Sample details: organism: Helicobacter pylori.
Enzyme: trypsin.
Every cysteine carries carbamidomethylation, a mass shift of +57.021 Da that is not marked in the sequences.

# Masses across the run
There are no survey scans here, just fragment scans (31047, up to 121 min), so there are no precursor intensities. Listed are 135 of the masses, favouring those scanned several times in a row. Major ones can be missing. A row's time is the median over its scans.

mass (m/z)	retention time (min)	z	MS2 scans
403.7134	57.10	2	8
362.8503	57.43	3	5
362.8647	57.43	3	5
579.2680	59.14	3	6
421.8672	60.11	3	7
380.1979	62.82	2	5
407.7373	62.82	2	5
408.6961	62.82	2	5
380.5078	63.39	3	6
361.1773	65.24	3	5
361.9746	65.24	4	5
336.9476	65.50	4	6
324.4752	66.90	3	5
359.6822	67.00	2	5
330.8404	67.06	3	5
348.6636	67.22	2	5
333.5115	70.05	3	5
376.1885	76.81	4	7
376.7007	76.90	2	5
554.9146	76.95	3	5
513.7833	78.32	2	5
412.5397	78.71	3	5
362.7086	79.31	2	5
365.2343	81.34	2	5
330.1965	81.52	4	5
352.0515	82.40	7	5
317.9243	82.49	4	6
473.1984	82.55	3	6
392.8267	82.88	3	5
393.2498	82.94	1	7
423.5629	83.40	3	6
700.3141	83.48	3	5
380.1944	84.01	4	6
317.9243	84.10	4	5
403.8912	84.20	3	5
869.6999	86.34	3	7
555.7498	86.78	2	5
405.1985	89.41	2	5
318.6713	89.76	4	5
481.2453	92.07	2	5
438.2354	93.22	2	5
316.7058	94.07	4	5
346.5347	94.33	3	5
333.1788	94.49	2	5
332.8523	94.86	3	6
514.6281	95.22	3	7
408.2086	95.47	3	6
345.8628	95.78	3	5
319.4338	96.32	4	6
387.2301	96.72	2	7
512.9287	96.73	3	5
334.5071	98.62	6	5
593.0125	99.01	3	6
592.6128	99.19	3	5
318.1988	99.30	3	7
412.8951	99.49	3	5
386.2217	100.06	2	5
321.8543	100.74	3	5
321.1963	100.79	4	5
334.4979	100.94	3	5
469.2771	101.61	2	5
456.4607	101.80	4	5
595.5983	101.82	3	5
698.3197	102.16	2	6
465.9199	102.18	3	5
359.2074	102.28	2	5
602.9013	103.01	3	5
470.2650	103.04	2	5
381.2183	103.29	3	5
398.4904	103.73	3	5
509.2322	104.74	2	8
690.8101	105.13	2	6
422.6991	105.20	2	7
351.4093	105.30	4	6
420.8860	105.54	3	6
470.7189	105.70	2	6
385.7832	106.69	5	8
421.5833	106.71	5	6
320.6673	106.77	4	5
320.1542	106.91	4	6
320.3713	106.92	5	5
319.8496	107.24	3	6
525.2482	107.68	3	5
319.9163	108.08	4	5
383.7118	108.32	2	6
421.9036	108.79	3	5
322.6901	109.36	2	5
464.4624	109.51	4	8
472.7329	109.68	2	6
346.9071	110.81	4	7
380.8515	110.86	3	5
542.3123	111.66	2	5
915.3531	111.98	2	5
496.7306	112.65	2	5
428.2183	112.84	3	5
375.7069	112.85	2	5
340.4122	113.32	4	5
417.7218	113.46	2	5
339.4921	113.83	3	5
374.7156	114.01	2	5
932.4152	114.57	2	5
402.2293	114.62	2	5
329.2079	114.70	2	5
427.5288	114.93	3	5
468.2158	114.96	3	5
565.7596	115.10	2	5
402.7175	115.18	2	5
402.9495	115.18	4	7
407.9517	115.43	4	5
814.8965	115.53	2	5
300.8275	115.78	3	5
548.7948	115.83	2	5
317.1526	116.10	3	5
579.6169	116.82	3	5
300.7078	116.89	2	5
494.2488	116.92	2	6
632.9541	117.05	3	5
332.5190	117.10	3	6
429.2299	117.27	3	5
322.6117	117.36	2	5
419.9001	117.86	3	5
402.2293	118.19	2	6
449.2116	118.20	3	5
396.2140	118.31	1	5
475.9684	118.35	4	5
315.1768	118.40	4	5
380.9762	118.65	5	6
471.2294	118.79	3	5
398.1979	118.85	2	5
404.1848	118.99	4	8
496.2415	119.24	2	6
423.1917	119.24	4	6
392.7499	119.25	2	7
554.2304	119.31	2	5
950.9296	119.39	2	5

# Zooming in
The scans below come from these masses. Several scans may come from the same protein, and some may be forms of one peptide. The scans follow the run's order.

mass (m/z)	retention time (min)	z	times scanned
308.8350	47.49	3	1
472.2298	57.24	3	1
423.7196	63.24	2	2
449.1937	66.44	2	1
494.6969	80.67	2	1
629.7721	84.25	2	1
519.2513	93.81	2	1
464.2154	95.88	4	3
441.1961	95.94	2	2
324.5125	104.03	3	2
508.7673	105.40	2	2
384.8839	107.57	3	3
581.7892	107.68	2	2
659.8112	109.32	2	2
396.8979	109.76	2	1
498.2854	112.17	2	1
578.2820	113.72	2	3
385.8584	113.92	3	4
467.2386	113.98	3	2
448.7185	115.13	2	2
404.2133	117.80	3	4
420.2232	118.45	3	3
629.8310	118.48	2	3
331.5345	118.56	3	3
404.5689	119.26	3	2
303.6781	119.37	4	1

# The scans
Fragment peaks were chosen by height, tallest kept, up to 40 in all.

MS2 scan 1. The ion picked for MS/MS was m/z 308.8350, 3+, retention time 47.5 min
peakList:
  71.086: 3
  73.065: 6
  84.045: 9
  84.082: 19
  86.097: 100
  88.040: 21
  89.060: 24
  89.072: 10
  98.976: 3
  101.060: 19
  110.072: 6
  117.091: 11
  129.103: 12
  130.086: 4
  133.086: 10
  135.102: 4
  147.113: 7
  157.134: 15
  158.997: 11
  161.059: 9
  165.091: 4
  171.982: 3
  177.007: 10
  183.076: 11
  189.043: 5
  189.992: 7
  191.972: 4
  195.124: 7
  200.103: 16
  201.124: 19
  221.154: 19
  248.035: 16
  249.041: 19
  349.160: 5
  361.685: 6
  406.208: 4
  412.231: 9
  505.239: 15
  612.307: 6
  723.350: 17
Fragment assignments:
147.113,y1 +K
412.231,y4 +AGH
612.307,y6 +AE
406.208,y8^2+ +AQ
129.103,y1-H2O
130.086,y1-NH3
723.350,y7-NH3
361.685,y7-H2O^2+
157.134,a2
84.045,imm. E-H2O
84.082,imm. K-NH3
86.097,imm. L/I
110.072,imm. H
Peptide: LAQAEAGHK (almost certain)
Source protein: 36 kDa antigen (HP_1488, P94851) (or a close relative)

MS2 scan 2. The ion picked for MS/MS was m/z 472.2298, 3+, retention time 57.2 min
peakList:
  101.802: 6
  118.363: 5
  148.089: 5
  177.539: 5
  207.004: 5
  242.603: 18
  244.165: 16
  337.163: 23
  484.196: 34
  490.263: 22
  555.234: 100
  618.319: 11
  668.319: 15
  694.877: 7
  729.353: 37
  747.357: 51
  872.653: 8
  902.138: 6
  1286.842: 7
Fragment assignments:
490.263,y4
618.319,y5 +Q
747.357,y6 +E
337.163,b3 +HAQ
484.196,b4 +M[Oxidation]
242.603,b4^2+
555.234,b5 +A
668.319,b6 +L
729.353,y6-H2O
Peptide: HAQM[Oxidation]ALEQSQQK (almost certain)
Source protein: Uncharacterized protein (BB451_07190, A0AB73RHY1)

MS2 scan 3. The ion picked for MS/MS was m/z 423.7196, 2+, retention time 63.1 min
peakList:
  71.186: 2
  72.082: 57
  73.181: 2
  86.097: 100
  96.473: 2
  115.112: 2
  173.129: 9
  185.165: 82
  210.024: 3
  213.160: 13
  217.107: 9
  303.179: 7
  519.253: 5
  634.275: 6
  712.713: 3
Fragment assignments:
303.179,y2 +QR
519.253,y4 +SE
634.275,y5 +D
213.160,b2 +VL
185.165,a2
72.082,imm. V
86.097,imm. L/I
Peptide: VLDSEQR (highly likely)
Source protein: Protein translocase subunit SecA (secA, O25475)

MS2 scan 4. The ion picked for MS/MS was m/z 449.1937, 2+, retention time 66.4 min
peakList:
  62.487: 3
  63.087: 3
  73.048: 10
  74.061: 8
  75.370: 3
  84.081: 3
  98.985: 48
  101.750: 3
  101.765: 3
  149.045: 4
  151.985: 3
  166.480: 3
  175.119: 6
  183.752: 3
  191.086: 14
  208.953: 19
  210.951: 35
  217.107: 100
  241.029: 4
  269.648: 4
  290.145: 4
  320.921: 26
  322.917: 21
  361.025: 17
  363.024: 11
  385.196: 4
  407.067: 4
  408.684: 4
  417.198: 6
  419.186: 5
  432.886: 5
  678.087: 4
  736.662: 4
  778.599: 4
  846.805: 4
Fragment assignments:
175.119,y1 +R
290.145,y2 +D
419.186,y3 +E
191.086,a2
417.198,precursor-CH4SO^2+
Peptide: M[Oxidation]AM[Oxidation]IEDR (highly likely)
Source protein: Trigger factor (tig, P56420)

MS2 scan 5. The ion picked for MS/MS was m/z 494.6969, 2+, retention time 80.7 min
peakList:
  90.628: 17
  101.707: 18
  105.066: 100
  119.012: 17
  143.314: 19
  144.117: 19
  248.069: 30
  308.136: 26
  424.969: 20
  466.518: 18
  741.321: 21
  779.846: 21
Fragment assignments:
741.321,y6
248.069,b2 +SC
Peptide: SCNFDM[Oxidation]AK (about even)
Source protein: Putative beta-lactamase HcpE (hcpE, O25021), if the peptide is right

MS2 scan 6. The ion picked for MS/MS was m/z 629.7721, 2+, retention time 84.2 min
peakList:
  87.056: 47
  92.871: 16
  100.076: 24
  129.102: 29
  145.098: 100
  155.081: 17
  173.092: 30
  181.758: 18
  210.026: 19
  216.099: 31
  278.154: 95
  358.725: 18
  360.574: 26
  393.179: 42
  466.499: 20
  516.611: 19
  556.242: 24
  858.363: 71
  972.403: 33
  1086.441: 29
Fragment assignments:
278.154,y2 +MK
393.179,y3 +D
556.242,y4 +Y
858.363,y7 +SNT
972.403,y8 +N
1086.441,y9 +N
173.092,b2 +AT
129.102,y1-H2O
155.081,b2-H2O
145.098,a2
216.099,int TN
87.056,imm. N
Peptide: ATNNSNTYDMK (almost certain)
Source protein: 36 kDa antigen (HP_1488, P94851) (or a close relative)

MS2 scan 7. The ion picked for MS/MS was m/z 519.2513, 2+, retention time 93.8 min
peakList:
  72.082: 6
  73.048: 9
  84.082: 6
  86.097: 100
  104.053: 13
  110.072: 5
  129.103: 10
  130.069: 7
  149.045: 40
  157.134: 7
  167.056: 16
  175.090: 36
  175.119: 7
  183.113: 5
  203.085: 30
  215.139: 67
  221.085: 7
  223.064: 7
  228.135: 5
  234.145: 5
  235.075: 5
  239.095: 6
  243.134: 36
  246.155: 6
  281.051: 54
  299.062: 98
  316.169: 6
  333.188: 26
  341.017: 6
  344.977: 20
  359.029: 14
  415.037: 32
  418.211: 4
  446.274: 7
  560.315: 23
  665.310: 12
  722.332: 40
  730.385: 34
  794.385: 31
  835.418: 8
Fragment assignments:
234.145,y2 +SK
665.310,y7
722.332,y8 +G
835.418,y9 +L
418.211,y9^2+
203.085,b2 +MA
316.169,b3 +L
129.103,y1-H2O
175.090,a2
228.135,int LGG
84.082,imm. K-NH3
86.097,imm. L/I
104.053,imm. M
Peptide: MALGGASSESK (highly likely)
Source protein: 36 kDa antigen (HP_1488, P94851) (or a close relative)
Apparently also in the isolation window: IESM[Oxidation]NLSAR [z=2] - y1 175.119, b2 243.134, y2 246.155, y3 333.188, y4 446.274, y5 560.315, y7 794.385

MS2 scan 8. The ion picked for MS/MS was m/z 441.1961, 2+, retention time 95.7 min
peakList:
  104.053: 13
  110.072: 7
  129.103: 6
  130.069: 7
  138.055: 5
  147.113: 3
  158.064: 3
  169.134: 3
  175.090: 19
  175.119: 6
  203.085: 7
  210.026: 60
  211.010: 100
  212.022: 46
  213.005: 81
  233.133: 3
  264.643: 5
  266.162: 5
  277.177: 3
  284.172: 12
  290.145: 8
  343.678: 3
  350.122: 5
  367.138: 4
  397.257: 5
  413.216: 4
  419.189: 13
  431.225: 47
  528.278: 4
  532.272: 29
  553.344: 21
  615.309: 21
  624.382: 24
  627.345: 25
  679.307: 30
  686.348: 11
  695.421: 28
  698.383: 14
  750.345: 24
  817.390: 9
Relative to scan 4, the neutral mass is about 16.00 Da lighter. The peaks in common include scan 4's y1, y2 and y3.
Fragment assignments:
175.119,y1 +R
290.145,y2 +D
419.189,y3 +E
532.272,y4 +I
679.307,y5 +M[Oxidation]
750.345,y6 +A
203.085,b2 +MA
350.122,b3 +M[Oxidation]
615.309,y5-CH4SO
686.348,y6-CH4SO
175.090,a2
104.053,imm. M
Peptide: MAM[Oxidation]IEDR (almost certain)
Source protein: Trigger factor (tig, P56420)
Apparently also in the isolation window: KGSSAPVAAGVIHK [z=3] - y1 147.113, y2 284.172, y3 397.257, b5 431.225, b6 528.278, y5 553.344, y6 624.382, b7 627.345, y7 695.421, b8 698.383

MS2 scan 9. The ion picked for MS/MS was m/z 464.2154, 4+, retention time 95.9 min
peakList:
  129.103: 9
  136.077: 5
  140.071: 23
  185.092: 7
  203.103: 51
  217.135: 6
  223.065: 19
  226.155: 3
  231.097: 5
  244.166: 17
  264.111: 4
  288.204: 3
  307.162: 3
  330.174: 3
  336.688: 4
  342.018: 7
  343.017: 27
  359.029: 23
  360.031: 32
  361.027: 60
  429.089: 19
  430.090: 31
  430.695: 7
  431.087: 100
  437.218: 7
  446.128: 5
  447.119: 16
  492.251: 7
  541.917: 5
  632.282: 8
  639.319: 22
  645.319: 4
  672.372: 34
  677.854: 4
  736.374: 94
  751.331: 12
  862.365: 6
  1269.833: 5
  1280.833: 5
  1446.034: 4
Fragment assignments:
244.166,y2 +PK
492.251,y4 +TM[Oxidation]
639.319,y5 +F
736.374,y6 +P
437.218,y7^2+ +H
645.319,y11^2+
541.917,y14^3+ +NGY
231.097,b2 +TE
129.103,y1-H2O
226.155,y2-H2O
672.372,y6-CH4SO
203.103,a2
136.077,imm. Y
Peptide: TENGYHAAHHPFTM[Oxidation]PK (highly likely)
Source protein: Aspartate--tRNA(Asp/Asn) ligase (aspS, Q9ZLL9)

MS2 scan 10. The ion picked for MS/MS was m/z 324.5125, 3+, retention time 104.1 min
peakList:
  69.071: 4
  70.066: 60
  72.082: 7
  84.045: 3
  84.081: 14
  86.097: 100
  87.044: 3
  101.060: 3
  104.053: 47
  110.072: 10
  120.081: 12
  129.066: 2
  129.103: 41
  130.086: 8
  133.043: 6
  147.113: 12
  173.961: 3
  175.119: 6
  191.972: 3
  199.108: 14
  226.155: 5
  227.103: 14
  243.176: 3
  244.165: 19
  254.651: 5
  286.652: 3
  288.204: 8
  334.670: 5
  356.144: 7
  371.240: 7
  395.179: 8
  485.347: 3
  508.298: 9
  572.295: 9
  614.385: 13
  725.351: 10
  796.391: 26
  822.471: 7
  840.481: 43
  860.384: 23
Fragment assignments:
147.113,y1 +K
244.165,y2 +P
485.347,y4 +LK
243.176,y4^2+
614.385,y5 +E
840.481,y7 +PE
129.103,y1-H2O
130.086,y1-NH3
226.155,y2-H2O
822.471,y7-H2O
199.108,int PE-CO
227.103,int PE
356.144,int PEE
70.066,imm. P
84.045,imm. E-H2O
84.081,imm. K-NH3
86.097,imm. L/I
104.053,imm. M
Peptide: MPEELKPK (almost certain)
Source protein: FAD-binding oxidoreductase (HGK51_04575, A0ABD7CCJ8)

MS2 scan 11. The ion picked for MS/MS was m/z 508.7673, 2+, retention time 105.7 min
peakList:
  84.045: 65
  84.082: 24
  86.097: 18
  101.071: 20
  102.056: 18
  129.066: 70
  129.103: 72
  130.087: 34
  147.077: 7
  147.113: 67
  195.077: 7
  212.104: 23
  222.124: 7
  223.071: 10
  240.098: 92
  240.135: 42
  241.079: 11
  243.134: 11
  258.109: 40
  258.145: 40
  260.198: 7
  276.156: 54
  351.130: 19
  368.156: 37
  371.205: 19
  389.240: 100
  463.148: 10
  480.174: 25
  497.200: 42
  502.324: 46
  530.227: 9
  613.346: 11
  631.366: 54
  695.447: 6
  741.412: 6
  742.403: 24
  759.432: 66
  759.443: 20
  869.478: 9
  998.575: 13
Fragment assignments:
147.113,y1 +K
276.156,y2 +E
389.240,y3 +L
502.324,y4 +I
631.366,y5 +E
759.432,y6 +Q
258.109,b2 +EQ
129.103,y1-H2O
130.087,y1-NH3
258.145,y2-H2O
741.412,y6-H2O
742.403,y6-NH3
869.478,y7-H2O
240.098,b2-H2O
241.079,b2-NH3
368.156,b3-H2O
497.200,b4-H2O
102.056,a1
243.134,int EI
84.045,imm. E-H2O
84.082,imm. K-NH3
86.097,imm. L/I
101.071,imm. Q
Peptide: EQQEILEK (more likely than not) / EQQELLEK (less likely)
Source protein: Trigger factor (tig, P56420) (or a close relative)

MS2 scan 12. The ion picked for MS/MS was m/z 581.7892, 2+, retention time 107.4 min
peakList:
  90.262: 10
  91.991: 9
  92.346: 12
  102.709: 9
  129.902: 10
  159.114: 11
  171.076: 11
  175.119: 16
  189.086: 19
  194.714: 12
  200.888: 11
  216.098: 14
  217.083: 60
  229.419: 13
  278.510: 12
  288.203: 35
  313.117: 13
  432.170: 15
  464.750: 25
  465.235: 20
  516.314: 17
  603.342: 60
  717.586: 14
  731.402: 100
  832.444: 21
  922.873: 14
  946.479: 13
Fragment assignments:
175.119,y1 +R
288.203,y2 +I
516.314,y4 +VE
603.342,y5 +S
731.402,y6 +Q
832.444,y7 +T
946.479,y8 +N
217.083,b2 +TD
432.170,b4 +NT
464.750,y8-H2O^2+
465.235,y8-NH3^2+
313.117,b3-H2O
189.086,a2
216.098,int NT
Peptide: TDNTQSVEIR (almost certain)
Source protein: ATP F0F1 synthase subunit B (HGK51_05410, A0ABD7CD05)

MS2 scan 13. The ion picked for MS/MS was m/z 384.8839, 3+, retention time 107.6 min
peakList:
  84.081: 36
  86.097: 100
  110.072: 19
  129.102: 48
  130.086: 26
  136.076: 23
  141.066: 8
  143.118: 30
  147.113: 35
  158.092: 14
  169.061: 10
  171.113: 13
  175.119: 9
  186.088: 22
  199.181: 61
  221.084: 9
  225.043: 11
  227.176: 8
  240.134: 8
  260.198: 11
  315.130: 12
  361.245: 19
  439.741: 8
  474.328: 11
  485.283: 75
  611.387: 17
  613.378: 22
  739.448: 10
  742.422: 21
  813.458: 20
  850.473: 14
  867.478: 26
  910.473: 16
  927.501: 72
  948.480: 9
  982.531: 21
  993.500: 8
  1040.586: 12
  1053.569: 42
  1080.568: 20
Fragment assignments:
147.113,y1 +K
260.198,y2 +L
361.245,y3 +T
474.328,y4 +I
611.387,y5 +H
739.448,y6 +Q
982.531,y8 +NE
1053.569,y9 +A
171.113,b2 +VA
129.102,y1-H2O
130.086,y1-NH3
850.473,y7-H2O
143.118,a2
315.130,int ANE
84.081,imm. K-NH3
86.097,imm. L/I
110.072,imm. H
Peptide: VANEQHITLK (more likely than not)

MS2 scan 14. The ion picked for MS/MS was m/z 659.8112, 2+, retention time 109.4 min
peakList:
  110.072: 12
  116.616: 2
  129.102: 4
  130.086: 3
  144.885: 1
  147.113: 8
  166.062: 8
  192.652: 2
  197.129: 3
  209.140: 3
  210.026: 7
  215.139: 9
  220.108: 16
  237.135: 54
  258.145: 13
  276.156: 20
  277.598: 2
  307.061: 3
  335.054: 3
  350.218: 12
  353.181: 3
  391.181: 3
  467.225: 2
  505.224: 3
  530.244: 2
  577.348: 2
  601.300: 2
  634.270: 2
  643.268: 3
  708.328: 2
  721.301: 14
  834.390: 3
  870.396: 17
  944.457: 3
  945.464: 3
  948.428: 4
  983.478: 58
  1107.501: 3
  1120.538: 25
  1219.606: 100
Fragment assignments:
147.113,y1 +K
276.156,y2 +E
391.181,y3 +D
505.224,y4 +N
634.270,y5 +E
721.301,y6 +S
834.390,y7 +L
948.428,y8 +N
129.102,y1-H2O
130.086,y1-NH3
258.145,y2-H2O
353.181,b3-H2O
467.225,b4-H2O
215.139,a2
Peptide: EIQNLSENDEK (almost certain)
Source protein: Laminin subunit alpha-2 (HPKE_12470, A0A7G1HNT9)

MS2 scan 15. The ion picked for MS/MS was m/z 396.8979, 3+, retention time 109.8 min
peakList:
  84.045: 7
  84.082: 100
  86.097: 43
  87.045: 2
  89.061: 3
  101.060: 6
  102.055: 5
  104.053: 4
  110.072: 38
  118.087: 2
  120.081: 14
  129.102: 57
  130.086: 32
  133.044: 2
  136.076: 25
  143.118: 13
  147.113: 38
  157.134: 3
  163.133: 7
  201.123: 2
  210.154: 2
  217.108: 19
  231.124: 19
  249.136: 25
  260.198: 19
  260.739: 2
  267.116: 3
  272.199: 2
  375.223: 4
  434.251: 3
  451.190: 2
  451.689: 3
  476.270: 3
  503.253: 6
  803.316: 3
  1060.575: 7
Fragment assignments: -
Peptide: unknown

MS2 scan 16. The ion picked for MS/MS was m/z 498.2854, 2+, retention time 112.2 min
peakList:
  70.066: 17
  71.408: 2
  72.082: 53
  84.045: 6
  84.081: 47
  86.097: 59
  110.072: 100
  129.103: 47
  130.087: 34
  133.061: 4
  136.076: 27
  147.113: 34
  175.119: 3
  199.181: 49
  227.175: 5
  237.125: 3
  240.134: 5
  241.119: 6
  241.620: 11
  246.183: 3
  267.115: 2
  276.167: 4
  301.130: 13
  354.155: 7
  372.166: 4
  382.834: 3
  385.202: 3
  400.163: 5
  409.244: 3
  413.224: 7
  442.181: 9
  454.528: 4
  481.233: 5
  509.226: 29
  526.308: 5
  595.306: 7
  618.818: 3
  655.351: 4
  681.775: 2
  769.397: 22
Fragment assignments:
175.119,y1 +R
276.167,y2 +T
413.224,y3 +H
526.308,y4 +I
655.351,y5 +E
769.397,y6 +N
385.202,y6^2+
227.175,b2 +LI
199.181,a2
84.045,imm. E-H2O
86.097,imm. L/I
110.072,imm. H
Peptide: LINEIHTR (almost certain)
Source protein: Phosphoribosyltransferase (B0X56_04280, A0A2T6SR47)

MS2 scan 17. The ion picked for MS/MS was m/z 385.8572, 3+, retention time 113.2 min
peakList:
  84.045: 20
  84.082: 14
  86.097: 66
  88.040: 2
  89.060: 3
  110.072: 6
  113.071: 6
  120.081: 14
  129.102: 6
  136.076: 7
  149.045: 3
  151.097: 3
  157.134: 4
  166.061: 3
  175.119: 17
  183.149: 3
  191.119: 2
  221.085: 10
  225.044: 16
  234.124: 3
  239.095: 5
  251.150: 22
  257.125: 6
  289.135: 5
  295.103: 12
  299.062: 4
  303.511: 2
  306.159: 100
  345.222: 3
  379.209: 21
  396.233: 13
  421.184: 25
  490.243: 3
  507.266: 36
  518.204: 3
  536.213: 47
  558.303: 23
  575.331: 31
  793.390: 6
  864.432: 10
Fragment assignments:
175.119,y1 +R
306.159,y2 +M
421.184,y3 +D
536.213,y4 +D
251.150,b2 +LH
379.209,b3 +Q
507.266,b4 +Q
289.135,y2-NH3
518.204,y4-H2O
490.243,b4-NH3
257.125,int QQ
84.045,imm. Q-NH3
86.097,imm. L/I
88.040,imm. D
110.072,imm. H
Peptide: LHQQLDDMR (almost certain)
Source protein: a variant or close relative of Peptide deformylase (def, A0A518YFG5)

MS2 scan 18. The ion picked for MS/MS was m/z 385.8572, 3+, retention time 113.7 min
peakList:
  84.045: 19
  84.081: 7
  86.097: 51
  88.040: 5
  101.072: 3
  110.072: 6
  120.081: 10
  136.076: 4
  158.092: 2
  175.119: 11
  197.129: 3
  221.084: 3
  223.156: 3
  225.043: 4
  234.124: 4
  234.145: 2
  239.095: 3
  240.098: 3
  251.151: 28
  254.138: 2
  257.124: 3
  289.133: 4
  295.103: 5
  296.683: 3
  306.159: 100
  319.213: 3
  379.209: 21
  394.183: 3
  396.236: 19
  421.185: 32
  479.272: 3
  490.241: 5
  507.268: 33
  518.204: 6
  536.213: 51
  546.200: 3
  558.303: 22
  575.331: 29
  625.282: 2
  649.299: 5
The same precursor as scan 17. Recurring here: that scan's b2, b3, b4, y1, y2, y3 and y4.
Fragment assignments:
175.119,y1 +R
306.159,y2 +M
421.185,y3 +D
536.213,y4 +D
649.299,y5 +L
251.151,b2 +LH
379.209,b3 +Q
507.268,b4 +Q
254.138,b4^2+
158.092,y1-NH3
289.133,y2-NH3
518.204,y4-H2O
490.241,b4-NH3
223.156,a2
479.272,a4
257.124,int QQ
394.183,int HQQ
84.045,imm. Q-NH3
86.097,imm. L/I
88.040,imm. D
101.072,imm. Q
110.072,imm. H
Peptide: LHQQLDDMR (almost certain)
Source protein: a variant or close relative of Peptide deformylase (def, A0A518YFG5)

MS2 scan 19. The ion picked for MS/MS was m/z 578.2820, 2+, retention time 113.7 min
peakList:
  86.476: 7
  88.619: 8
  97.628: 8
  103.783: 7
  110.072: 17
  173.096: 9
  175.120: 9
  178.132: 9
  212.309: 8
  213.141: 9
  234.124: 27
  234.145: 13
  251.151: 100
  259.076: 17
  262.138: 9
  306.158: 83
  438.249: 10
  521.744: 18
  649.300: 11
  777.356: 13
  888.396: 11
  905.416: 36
The same neutral mass as scan 17, in a different charge state. The peaks in common include scan 17's b2, y1 and y2.
Fragment assignments:
175.120,y1 +R
306.158,y2 +M
649.300,y5 +LDD
777.356,y6 +Q
905.416,y7 +Q
521.744,y8^2+ +H
251.151,b2 +LH
888.396,y7-NH3
110.072,imm. H
Peptide: LHQQLDDMR (almost certain)
Source protein: a variant or close relative of Peptide deformylase (def, A0A518YFG5)

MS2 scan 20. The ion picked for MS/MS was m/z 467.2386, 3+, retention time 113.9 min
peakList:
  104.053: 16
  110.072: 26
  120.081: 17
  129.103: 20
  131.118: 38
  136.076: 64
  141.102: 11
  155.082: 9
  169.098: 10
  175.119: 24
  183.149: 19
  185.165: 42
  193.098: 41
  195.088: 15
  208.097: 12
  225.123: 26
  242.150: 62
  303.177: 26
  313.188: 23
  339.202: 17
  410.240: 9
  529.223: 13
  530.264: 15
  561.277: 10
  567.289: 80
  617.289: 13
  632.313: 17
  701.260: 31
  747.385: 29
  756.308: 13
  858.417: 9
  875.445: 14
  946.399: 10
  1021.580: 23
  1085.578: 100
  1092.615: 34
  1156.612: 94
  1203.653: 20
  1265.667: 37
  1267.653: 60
Fragment assignments:
225.123,y4^2+
946.399,y8
129.103,y1-H2O
529.223,y9-NH3^2+
185.165,a2
104.053,imm. M
110.072,imm. H
Peptide: VIIQDNMHSNTK (about even)
Source protein: Flagellar hook-associated protein FlgL (flgL, A0AAW9KUA9), if the peptide is right
Apparently also in the isolation window: IQAPLQNPM[Oxidation]NKK [z=3] - b2 242.150, b3 313.188, b4 410.240, y6 747.385, y7 875.445, y9 1085.578, y10 1156.612

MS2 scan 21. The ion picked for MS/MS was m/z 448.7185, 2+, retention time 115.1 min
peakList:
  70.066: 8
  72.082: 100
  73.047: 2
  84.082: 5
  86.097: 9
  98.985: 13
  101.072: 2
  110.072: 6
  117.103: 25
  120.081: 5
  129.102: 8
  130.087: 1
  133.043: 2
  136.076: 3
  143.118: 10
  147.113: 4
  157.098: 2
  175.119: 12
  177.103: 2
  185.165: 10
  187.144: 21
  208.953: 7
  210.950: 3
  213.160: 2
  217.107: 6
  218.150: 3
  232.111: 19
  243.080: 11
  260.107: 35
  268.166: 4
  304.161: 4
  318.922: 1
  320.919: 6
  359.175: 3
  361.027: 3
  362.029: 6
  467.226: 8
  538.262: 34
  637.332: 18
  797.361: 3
Fragment assignments:
175.119,y1 +R
304.161,y2 +E
467.226,y3 +Y
538.262,y4 +A
637.332,y5 +V
797.361,y6 +C
260.107,b2 +VC
359.175,b3 +V
232.111,a2
72.082,imm. V
133.043,imm. C(cam)
136.076,imm. Y
Peptide: VCVAYER (almost certain)
Source protein: Adenylosuccinate synthetase (purA, Q9ZMI1)

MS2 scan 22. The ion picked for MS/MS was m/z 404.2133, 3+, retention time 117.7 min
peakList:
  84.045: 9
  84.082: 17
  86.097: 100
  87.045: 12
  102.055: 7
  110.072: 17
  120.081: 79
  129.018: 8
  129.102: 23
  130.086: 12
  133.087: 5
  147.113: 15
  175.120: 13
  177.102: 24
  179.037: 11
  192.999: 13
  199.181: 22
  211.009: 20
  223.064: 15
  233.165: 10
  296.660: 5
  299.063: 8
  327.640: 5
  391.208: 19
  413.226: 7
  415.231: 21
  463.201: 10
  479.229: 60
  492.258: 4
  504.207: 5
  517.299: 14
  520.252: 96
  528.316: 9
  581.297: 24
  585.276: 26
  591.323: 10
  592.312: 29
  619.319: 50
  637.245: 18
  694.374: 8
Fragment assignments:
147.113,y1 +K
479.229,y4 +GM[Oxidation]Q
592.312,y5 +L
296.660,y5^2+
391.208,b3 +RYA
520.252,b4 +E
619.319,b5 +V
129.102,y1-H2O
130.086,y1-NH3
415.231,y4-CH4SO
528.316,y5-CH4SO
492.258,a4
591.323,a5
84.045,imm. E-H2O
84.082,imm. K-NH3
86.097,imm. L/I
102.055,imm. E
Peptide: RYAEVLGM[Oxidation]QK (almost certain)
Source protein: Tetratricopeptide repeat protein (HK440_07045, A0AAE7ARQ1)

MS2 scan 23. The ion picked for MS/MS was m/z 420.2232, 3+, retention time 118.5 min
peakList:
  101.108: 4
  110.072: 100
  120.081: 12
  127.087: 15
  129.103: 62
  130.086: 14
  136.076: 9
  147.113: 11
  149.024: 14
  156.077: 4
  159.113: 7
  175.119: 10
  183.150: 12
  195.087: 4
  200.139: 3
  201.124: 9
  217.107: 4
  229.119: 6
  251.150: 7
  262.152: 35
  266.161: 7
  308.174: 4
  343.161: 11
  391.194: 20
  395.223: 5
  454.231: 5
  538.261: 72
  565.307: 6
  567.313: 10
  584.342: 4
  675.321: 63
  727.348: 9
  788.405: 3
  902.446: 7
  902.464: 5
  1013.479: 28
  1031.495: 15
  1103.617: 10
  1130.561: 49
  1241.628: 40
Fragment assignments:
175.119,y1 +R
262.152,y2 +S
391.194,y3 +E
538.261,y4 +F
675.321,y5 +H
788.405,y6 +L
902.446,y7 +N
1031.495,y8 +E
1130.561,y9 +V
584.342,b5
1013.479,y8-H2O
454.231,b4-NH3
567.313,b5-NH3
101.108,a1
201.124,int VE-CO
229.119,int VE
251.150,int LH
343.161,int VEN
110.072,imm. H
120.081,imm. F
Peptide: KVENLHFESR (almost certain)
Source protein: Protein translocase subunit SecA (secA, O25475)

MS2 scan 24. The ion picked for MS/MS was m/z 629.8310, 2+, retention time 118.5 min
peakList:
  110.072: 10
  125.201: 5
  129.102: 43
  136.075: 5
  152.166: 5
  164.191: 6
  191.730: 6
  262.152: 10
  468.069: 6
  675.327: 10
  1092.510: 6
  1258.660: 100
Fragment assignments:
262.152,y2 +SR
675.327,y5 +HFE
1258.660,precursor
110.072,imm. H
Peptide: KVENLHFESR (about even)
Source protein: Protein translocase subunit SecA (secA, O25475), if the peptide is right

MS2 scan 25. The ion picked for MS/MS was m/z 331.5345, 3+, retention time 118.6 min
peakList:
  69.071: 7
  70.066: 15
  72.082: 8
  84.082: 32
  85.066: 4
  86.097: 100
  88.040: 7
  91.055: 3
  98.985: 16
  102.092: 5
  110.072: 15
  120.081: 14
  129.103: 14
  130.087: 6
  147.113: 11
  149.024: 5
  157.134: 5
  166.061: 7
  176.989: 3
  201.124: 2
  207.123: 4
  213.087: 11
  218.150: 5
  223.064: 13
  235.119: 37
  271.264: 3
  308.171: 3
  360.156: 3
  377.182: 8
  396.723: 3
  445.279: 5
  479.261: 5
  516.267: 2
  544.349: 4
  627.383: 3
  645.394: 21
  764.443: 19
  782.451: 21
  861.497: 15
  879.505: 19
Fragment assignments:
147.113,y1 +K
218.150,y2 +A
445.279,y4 +LN
544.349,y5 +V
645.394,y6 +T
782.451,y7 +H
879.505,y8 +P
129.103,y1-H2O
130.087,y1-NH3
201.124,y2-NH3
627.383,y6-H2O
764.443,y7-H2O
861.497,y8-H2O
207.123,int PH-CO
235.119,int PH
70.066,imm. P
72.082,imm. V
84.082,imm. K-NH3
86.097,imm. L/I
110.072,imm. H
Peptide: IPHTVLNAK (almost certain)
Source protein: Protein translocase subunit SecA (secA, O25475)

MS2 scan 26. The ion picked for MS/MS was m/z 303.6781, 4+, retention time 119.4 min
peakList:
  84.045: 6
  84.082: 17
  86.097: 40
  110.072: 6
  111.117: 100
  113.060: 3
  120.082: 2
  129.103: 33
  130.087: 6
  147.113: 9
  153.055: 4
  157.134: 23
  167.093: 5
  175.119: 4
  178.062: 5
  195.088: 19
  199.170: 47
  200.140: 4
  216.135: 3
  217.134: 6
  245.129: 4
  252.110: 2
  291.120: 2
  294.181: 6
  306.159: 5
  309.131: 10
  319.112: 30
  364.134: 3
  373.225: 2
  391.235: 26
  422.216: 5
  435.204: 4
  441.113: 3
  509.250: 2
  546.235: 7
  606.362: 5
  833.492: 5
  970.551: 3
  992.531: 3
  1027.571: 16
Fragment assignments:
147.113,y1 +K
294.181,y2 +F
391.235,y3 +P
606.362,y5 +SK
833.492,y7 +NI
970.551,y8 +H
1027.571,y9 +G
129.103,y1-H2O
130.087,y1-NH3
373.225,y3-H2O
157.134,a2
309.131,int GHN
422.216,int IGHN
84.082,imm. K-NH3
86.097,imm. L/I
110.072,imm. H
120.082,imm. F
Peptide: AIGHNISKPFK (almost certain)
Source protein: a variant or close relative of Aspartate--tRNA(Asp/Asn) ligase (aspS, Q9ZLL9)

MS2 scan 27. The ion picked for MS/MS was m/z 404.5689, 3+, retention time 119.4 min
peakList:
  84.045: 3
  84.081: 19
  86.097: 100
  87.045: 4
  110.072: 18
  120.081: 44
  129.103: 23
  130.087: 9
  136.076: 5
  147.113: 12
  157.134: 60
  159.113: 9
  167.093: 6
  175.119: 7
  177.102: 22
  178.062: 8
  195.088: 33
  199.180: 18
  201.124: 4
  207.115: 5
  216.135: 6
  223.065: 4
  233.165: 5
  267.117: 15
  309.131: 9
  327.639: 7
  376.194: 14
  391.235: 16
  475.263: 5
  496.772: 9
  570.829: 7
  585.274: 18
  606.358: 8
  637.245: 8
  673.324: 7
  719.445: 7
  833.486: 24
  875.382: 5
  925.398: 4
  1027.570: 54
Same neutral mass as scan 26, in a different charge state and at about the same time. Shared peaks include scan 26's y1, y3, y5, y7 and y9.
Fragment assignments:
147.113,y1 +K
391.235,y3 +PF
606.358,y5 +SK
719.445,y6 +I
833.486,y7 +N
1027.570,y9 +GH
570.829,y10^2+ +I
129.103,y1-H2O
130.087,y1-NH3
157.134,a2
167.093,int GH-CO
195.088,int GH
201.124,int IS
216.135,int SK
309.131,int GHN
84.081,imm. K-NH3
86.097,imm. L/I
110.072,imm. H
120.081,imm. F
Peptide: AIGHNISKPFK (almost certain)
Source protein: a variant or close relative of Aspartate--tRNA(Asp/Asn) ligase (aspS, Q9ZLL9)

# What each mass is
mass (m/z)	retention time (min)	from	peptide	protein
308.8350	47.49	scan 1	LAQAEAGHK	HP_1488 (or a close relative)
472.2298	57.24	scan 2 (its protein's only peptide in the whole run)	HAQM[Oxidation]ALEQSQQK	Uncharacterized protein (A0AB73RHY1) (rests on one peptide)
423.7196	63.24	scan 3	VLDSEQR	secA
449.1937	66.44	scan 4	M[Oxidation]AM[Oxidation]IEDR	tig
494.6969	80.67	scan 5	SCNFDM[Oxidation]AK (uncertain)	hcpE, if the peptide is right
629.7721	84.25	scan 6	ATNNSNTYDMK	HP_1488 (or a close relative)
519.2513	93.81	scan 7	MALGGASSESK	HP_1488 (or a close relative)
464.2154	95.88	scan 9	TENGYHAAHHPFTM[Oxidation]PK	aspS
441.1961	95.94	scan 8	MAM[Oxidation]IEDR	tig
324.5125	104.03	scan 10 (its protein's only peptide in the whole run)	MPEELKPK	FAD-binding oxidoreductase (A0ABD7CCJ8) (rests on one peptide)
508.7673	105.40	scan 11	EQQEILEK (I or L uncertain)	tig (or a close relative)
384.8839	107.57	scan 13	VANEQHITLK (uncertain)	-
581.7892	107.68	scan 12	TDNTQSVEIR	ATP F0F1 synthase subunit B (A0ABD7CD05)
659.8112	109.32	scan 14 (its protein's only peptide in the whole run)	EIQNLSENDEK	Laminin subunit alpha-2 (A0A7G1HNT9) (rests on one peptide)
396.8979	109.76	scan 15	unlabelled	-
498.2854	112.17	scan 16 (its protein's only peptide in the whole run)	LINEIHTR	Phosphoribosyltransferase (A0A2T6SR47) (rests on one peptide)
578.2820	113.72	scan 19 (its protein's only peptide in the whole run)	LHQQLDDMR	a variant or close relative of def (rests on one peptide)
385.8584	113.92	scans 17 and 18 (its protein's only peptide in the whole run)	LHQQLDDMR	a variant or close relative of def (rests on one peptide)
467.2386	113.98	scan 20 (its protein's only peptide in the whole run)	VIIQDNMHSNTK (uncertain)	flgL, if the peptide is right (rests on one peptide)
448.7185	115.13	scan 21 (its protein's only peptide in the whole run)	VCVAYER	purA (rests on one peptide)
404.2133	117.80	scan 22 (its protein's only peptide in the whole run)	RYAEVLGM[Oxidation]QK	Tetratricopeptide repeat protein (A0AAE7ARQ1) (rests on one peptide)
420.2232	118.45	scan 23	KVENLHFESR	secA
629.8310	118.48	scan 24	KVENLHFESR (uncertain)	secA, if the peptide is right
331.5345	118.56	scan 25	IPHTVLNAK	secA
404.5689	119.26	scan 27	AIGHNISKPFK	a variant or close relative of aspS
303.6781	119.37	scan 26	AIGHNISKPFK	a variant or close relative of aspS

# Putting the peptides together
- Scans 1, 6 and 7: 3 peptides of 36 kDa antigen (HP_1488, P94851). These scans cover residues 86-94, 173-183 and 292-302 of its 329 residues. Each could also come from a close relative.
- Scans 3, 23 and 25: 3 peptides of Protein translocase subunit SecA (secA, O25475). These scans cover residues 463-471, 593-602 and 709-715 of its 865 residues. Scan 24 may belong here too.
- Scans 4, 8 and 11: 2 peptides of Trigger factor (tig, P56420). These scans cover residues 414-420 and 433-440 of its 451 residues. 1 of the peptides could also come from a close relative.
- Scans 9, 26 and 27: 2 peptides of Aspartate--tRNA(Asp/Asn) ligase (aspS, Q9ZLL9) or of its close relatives.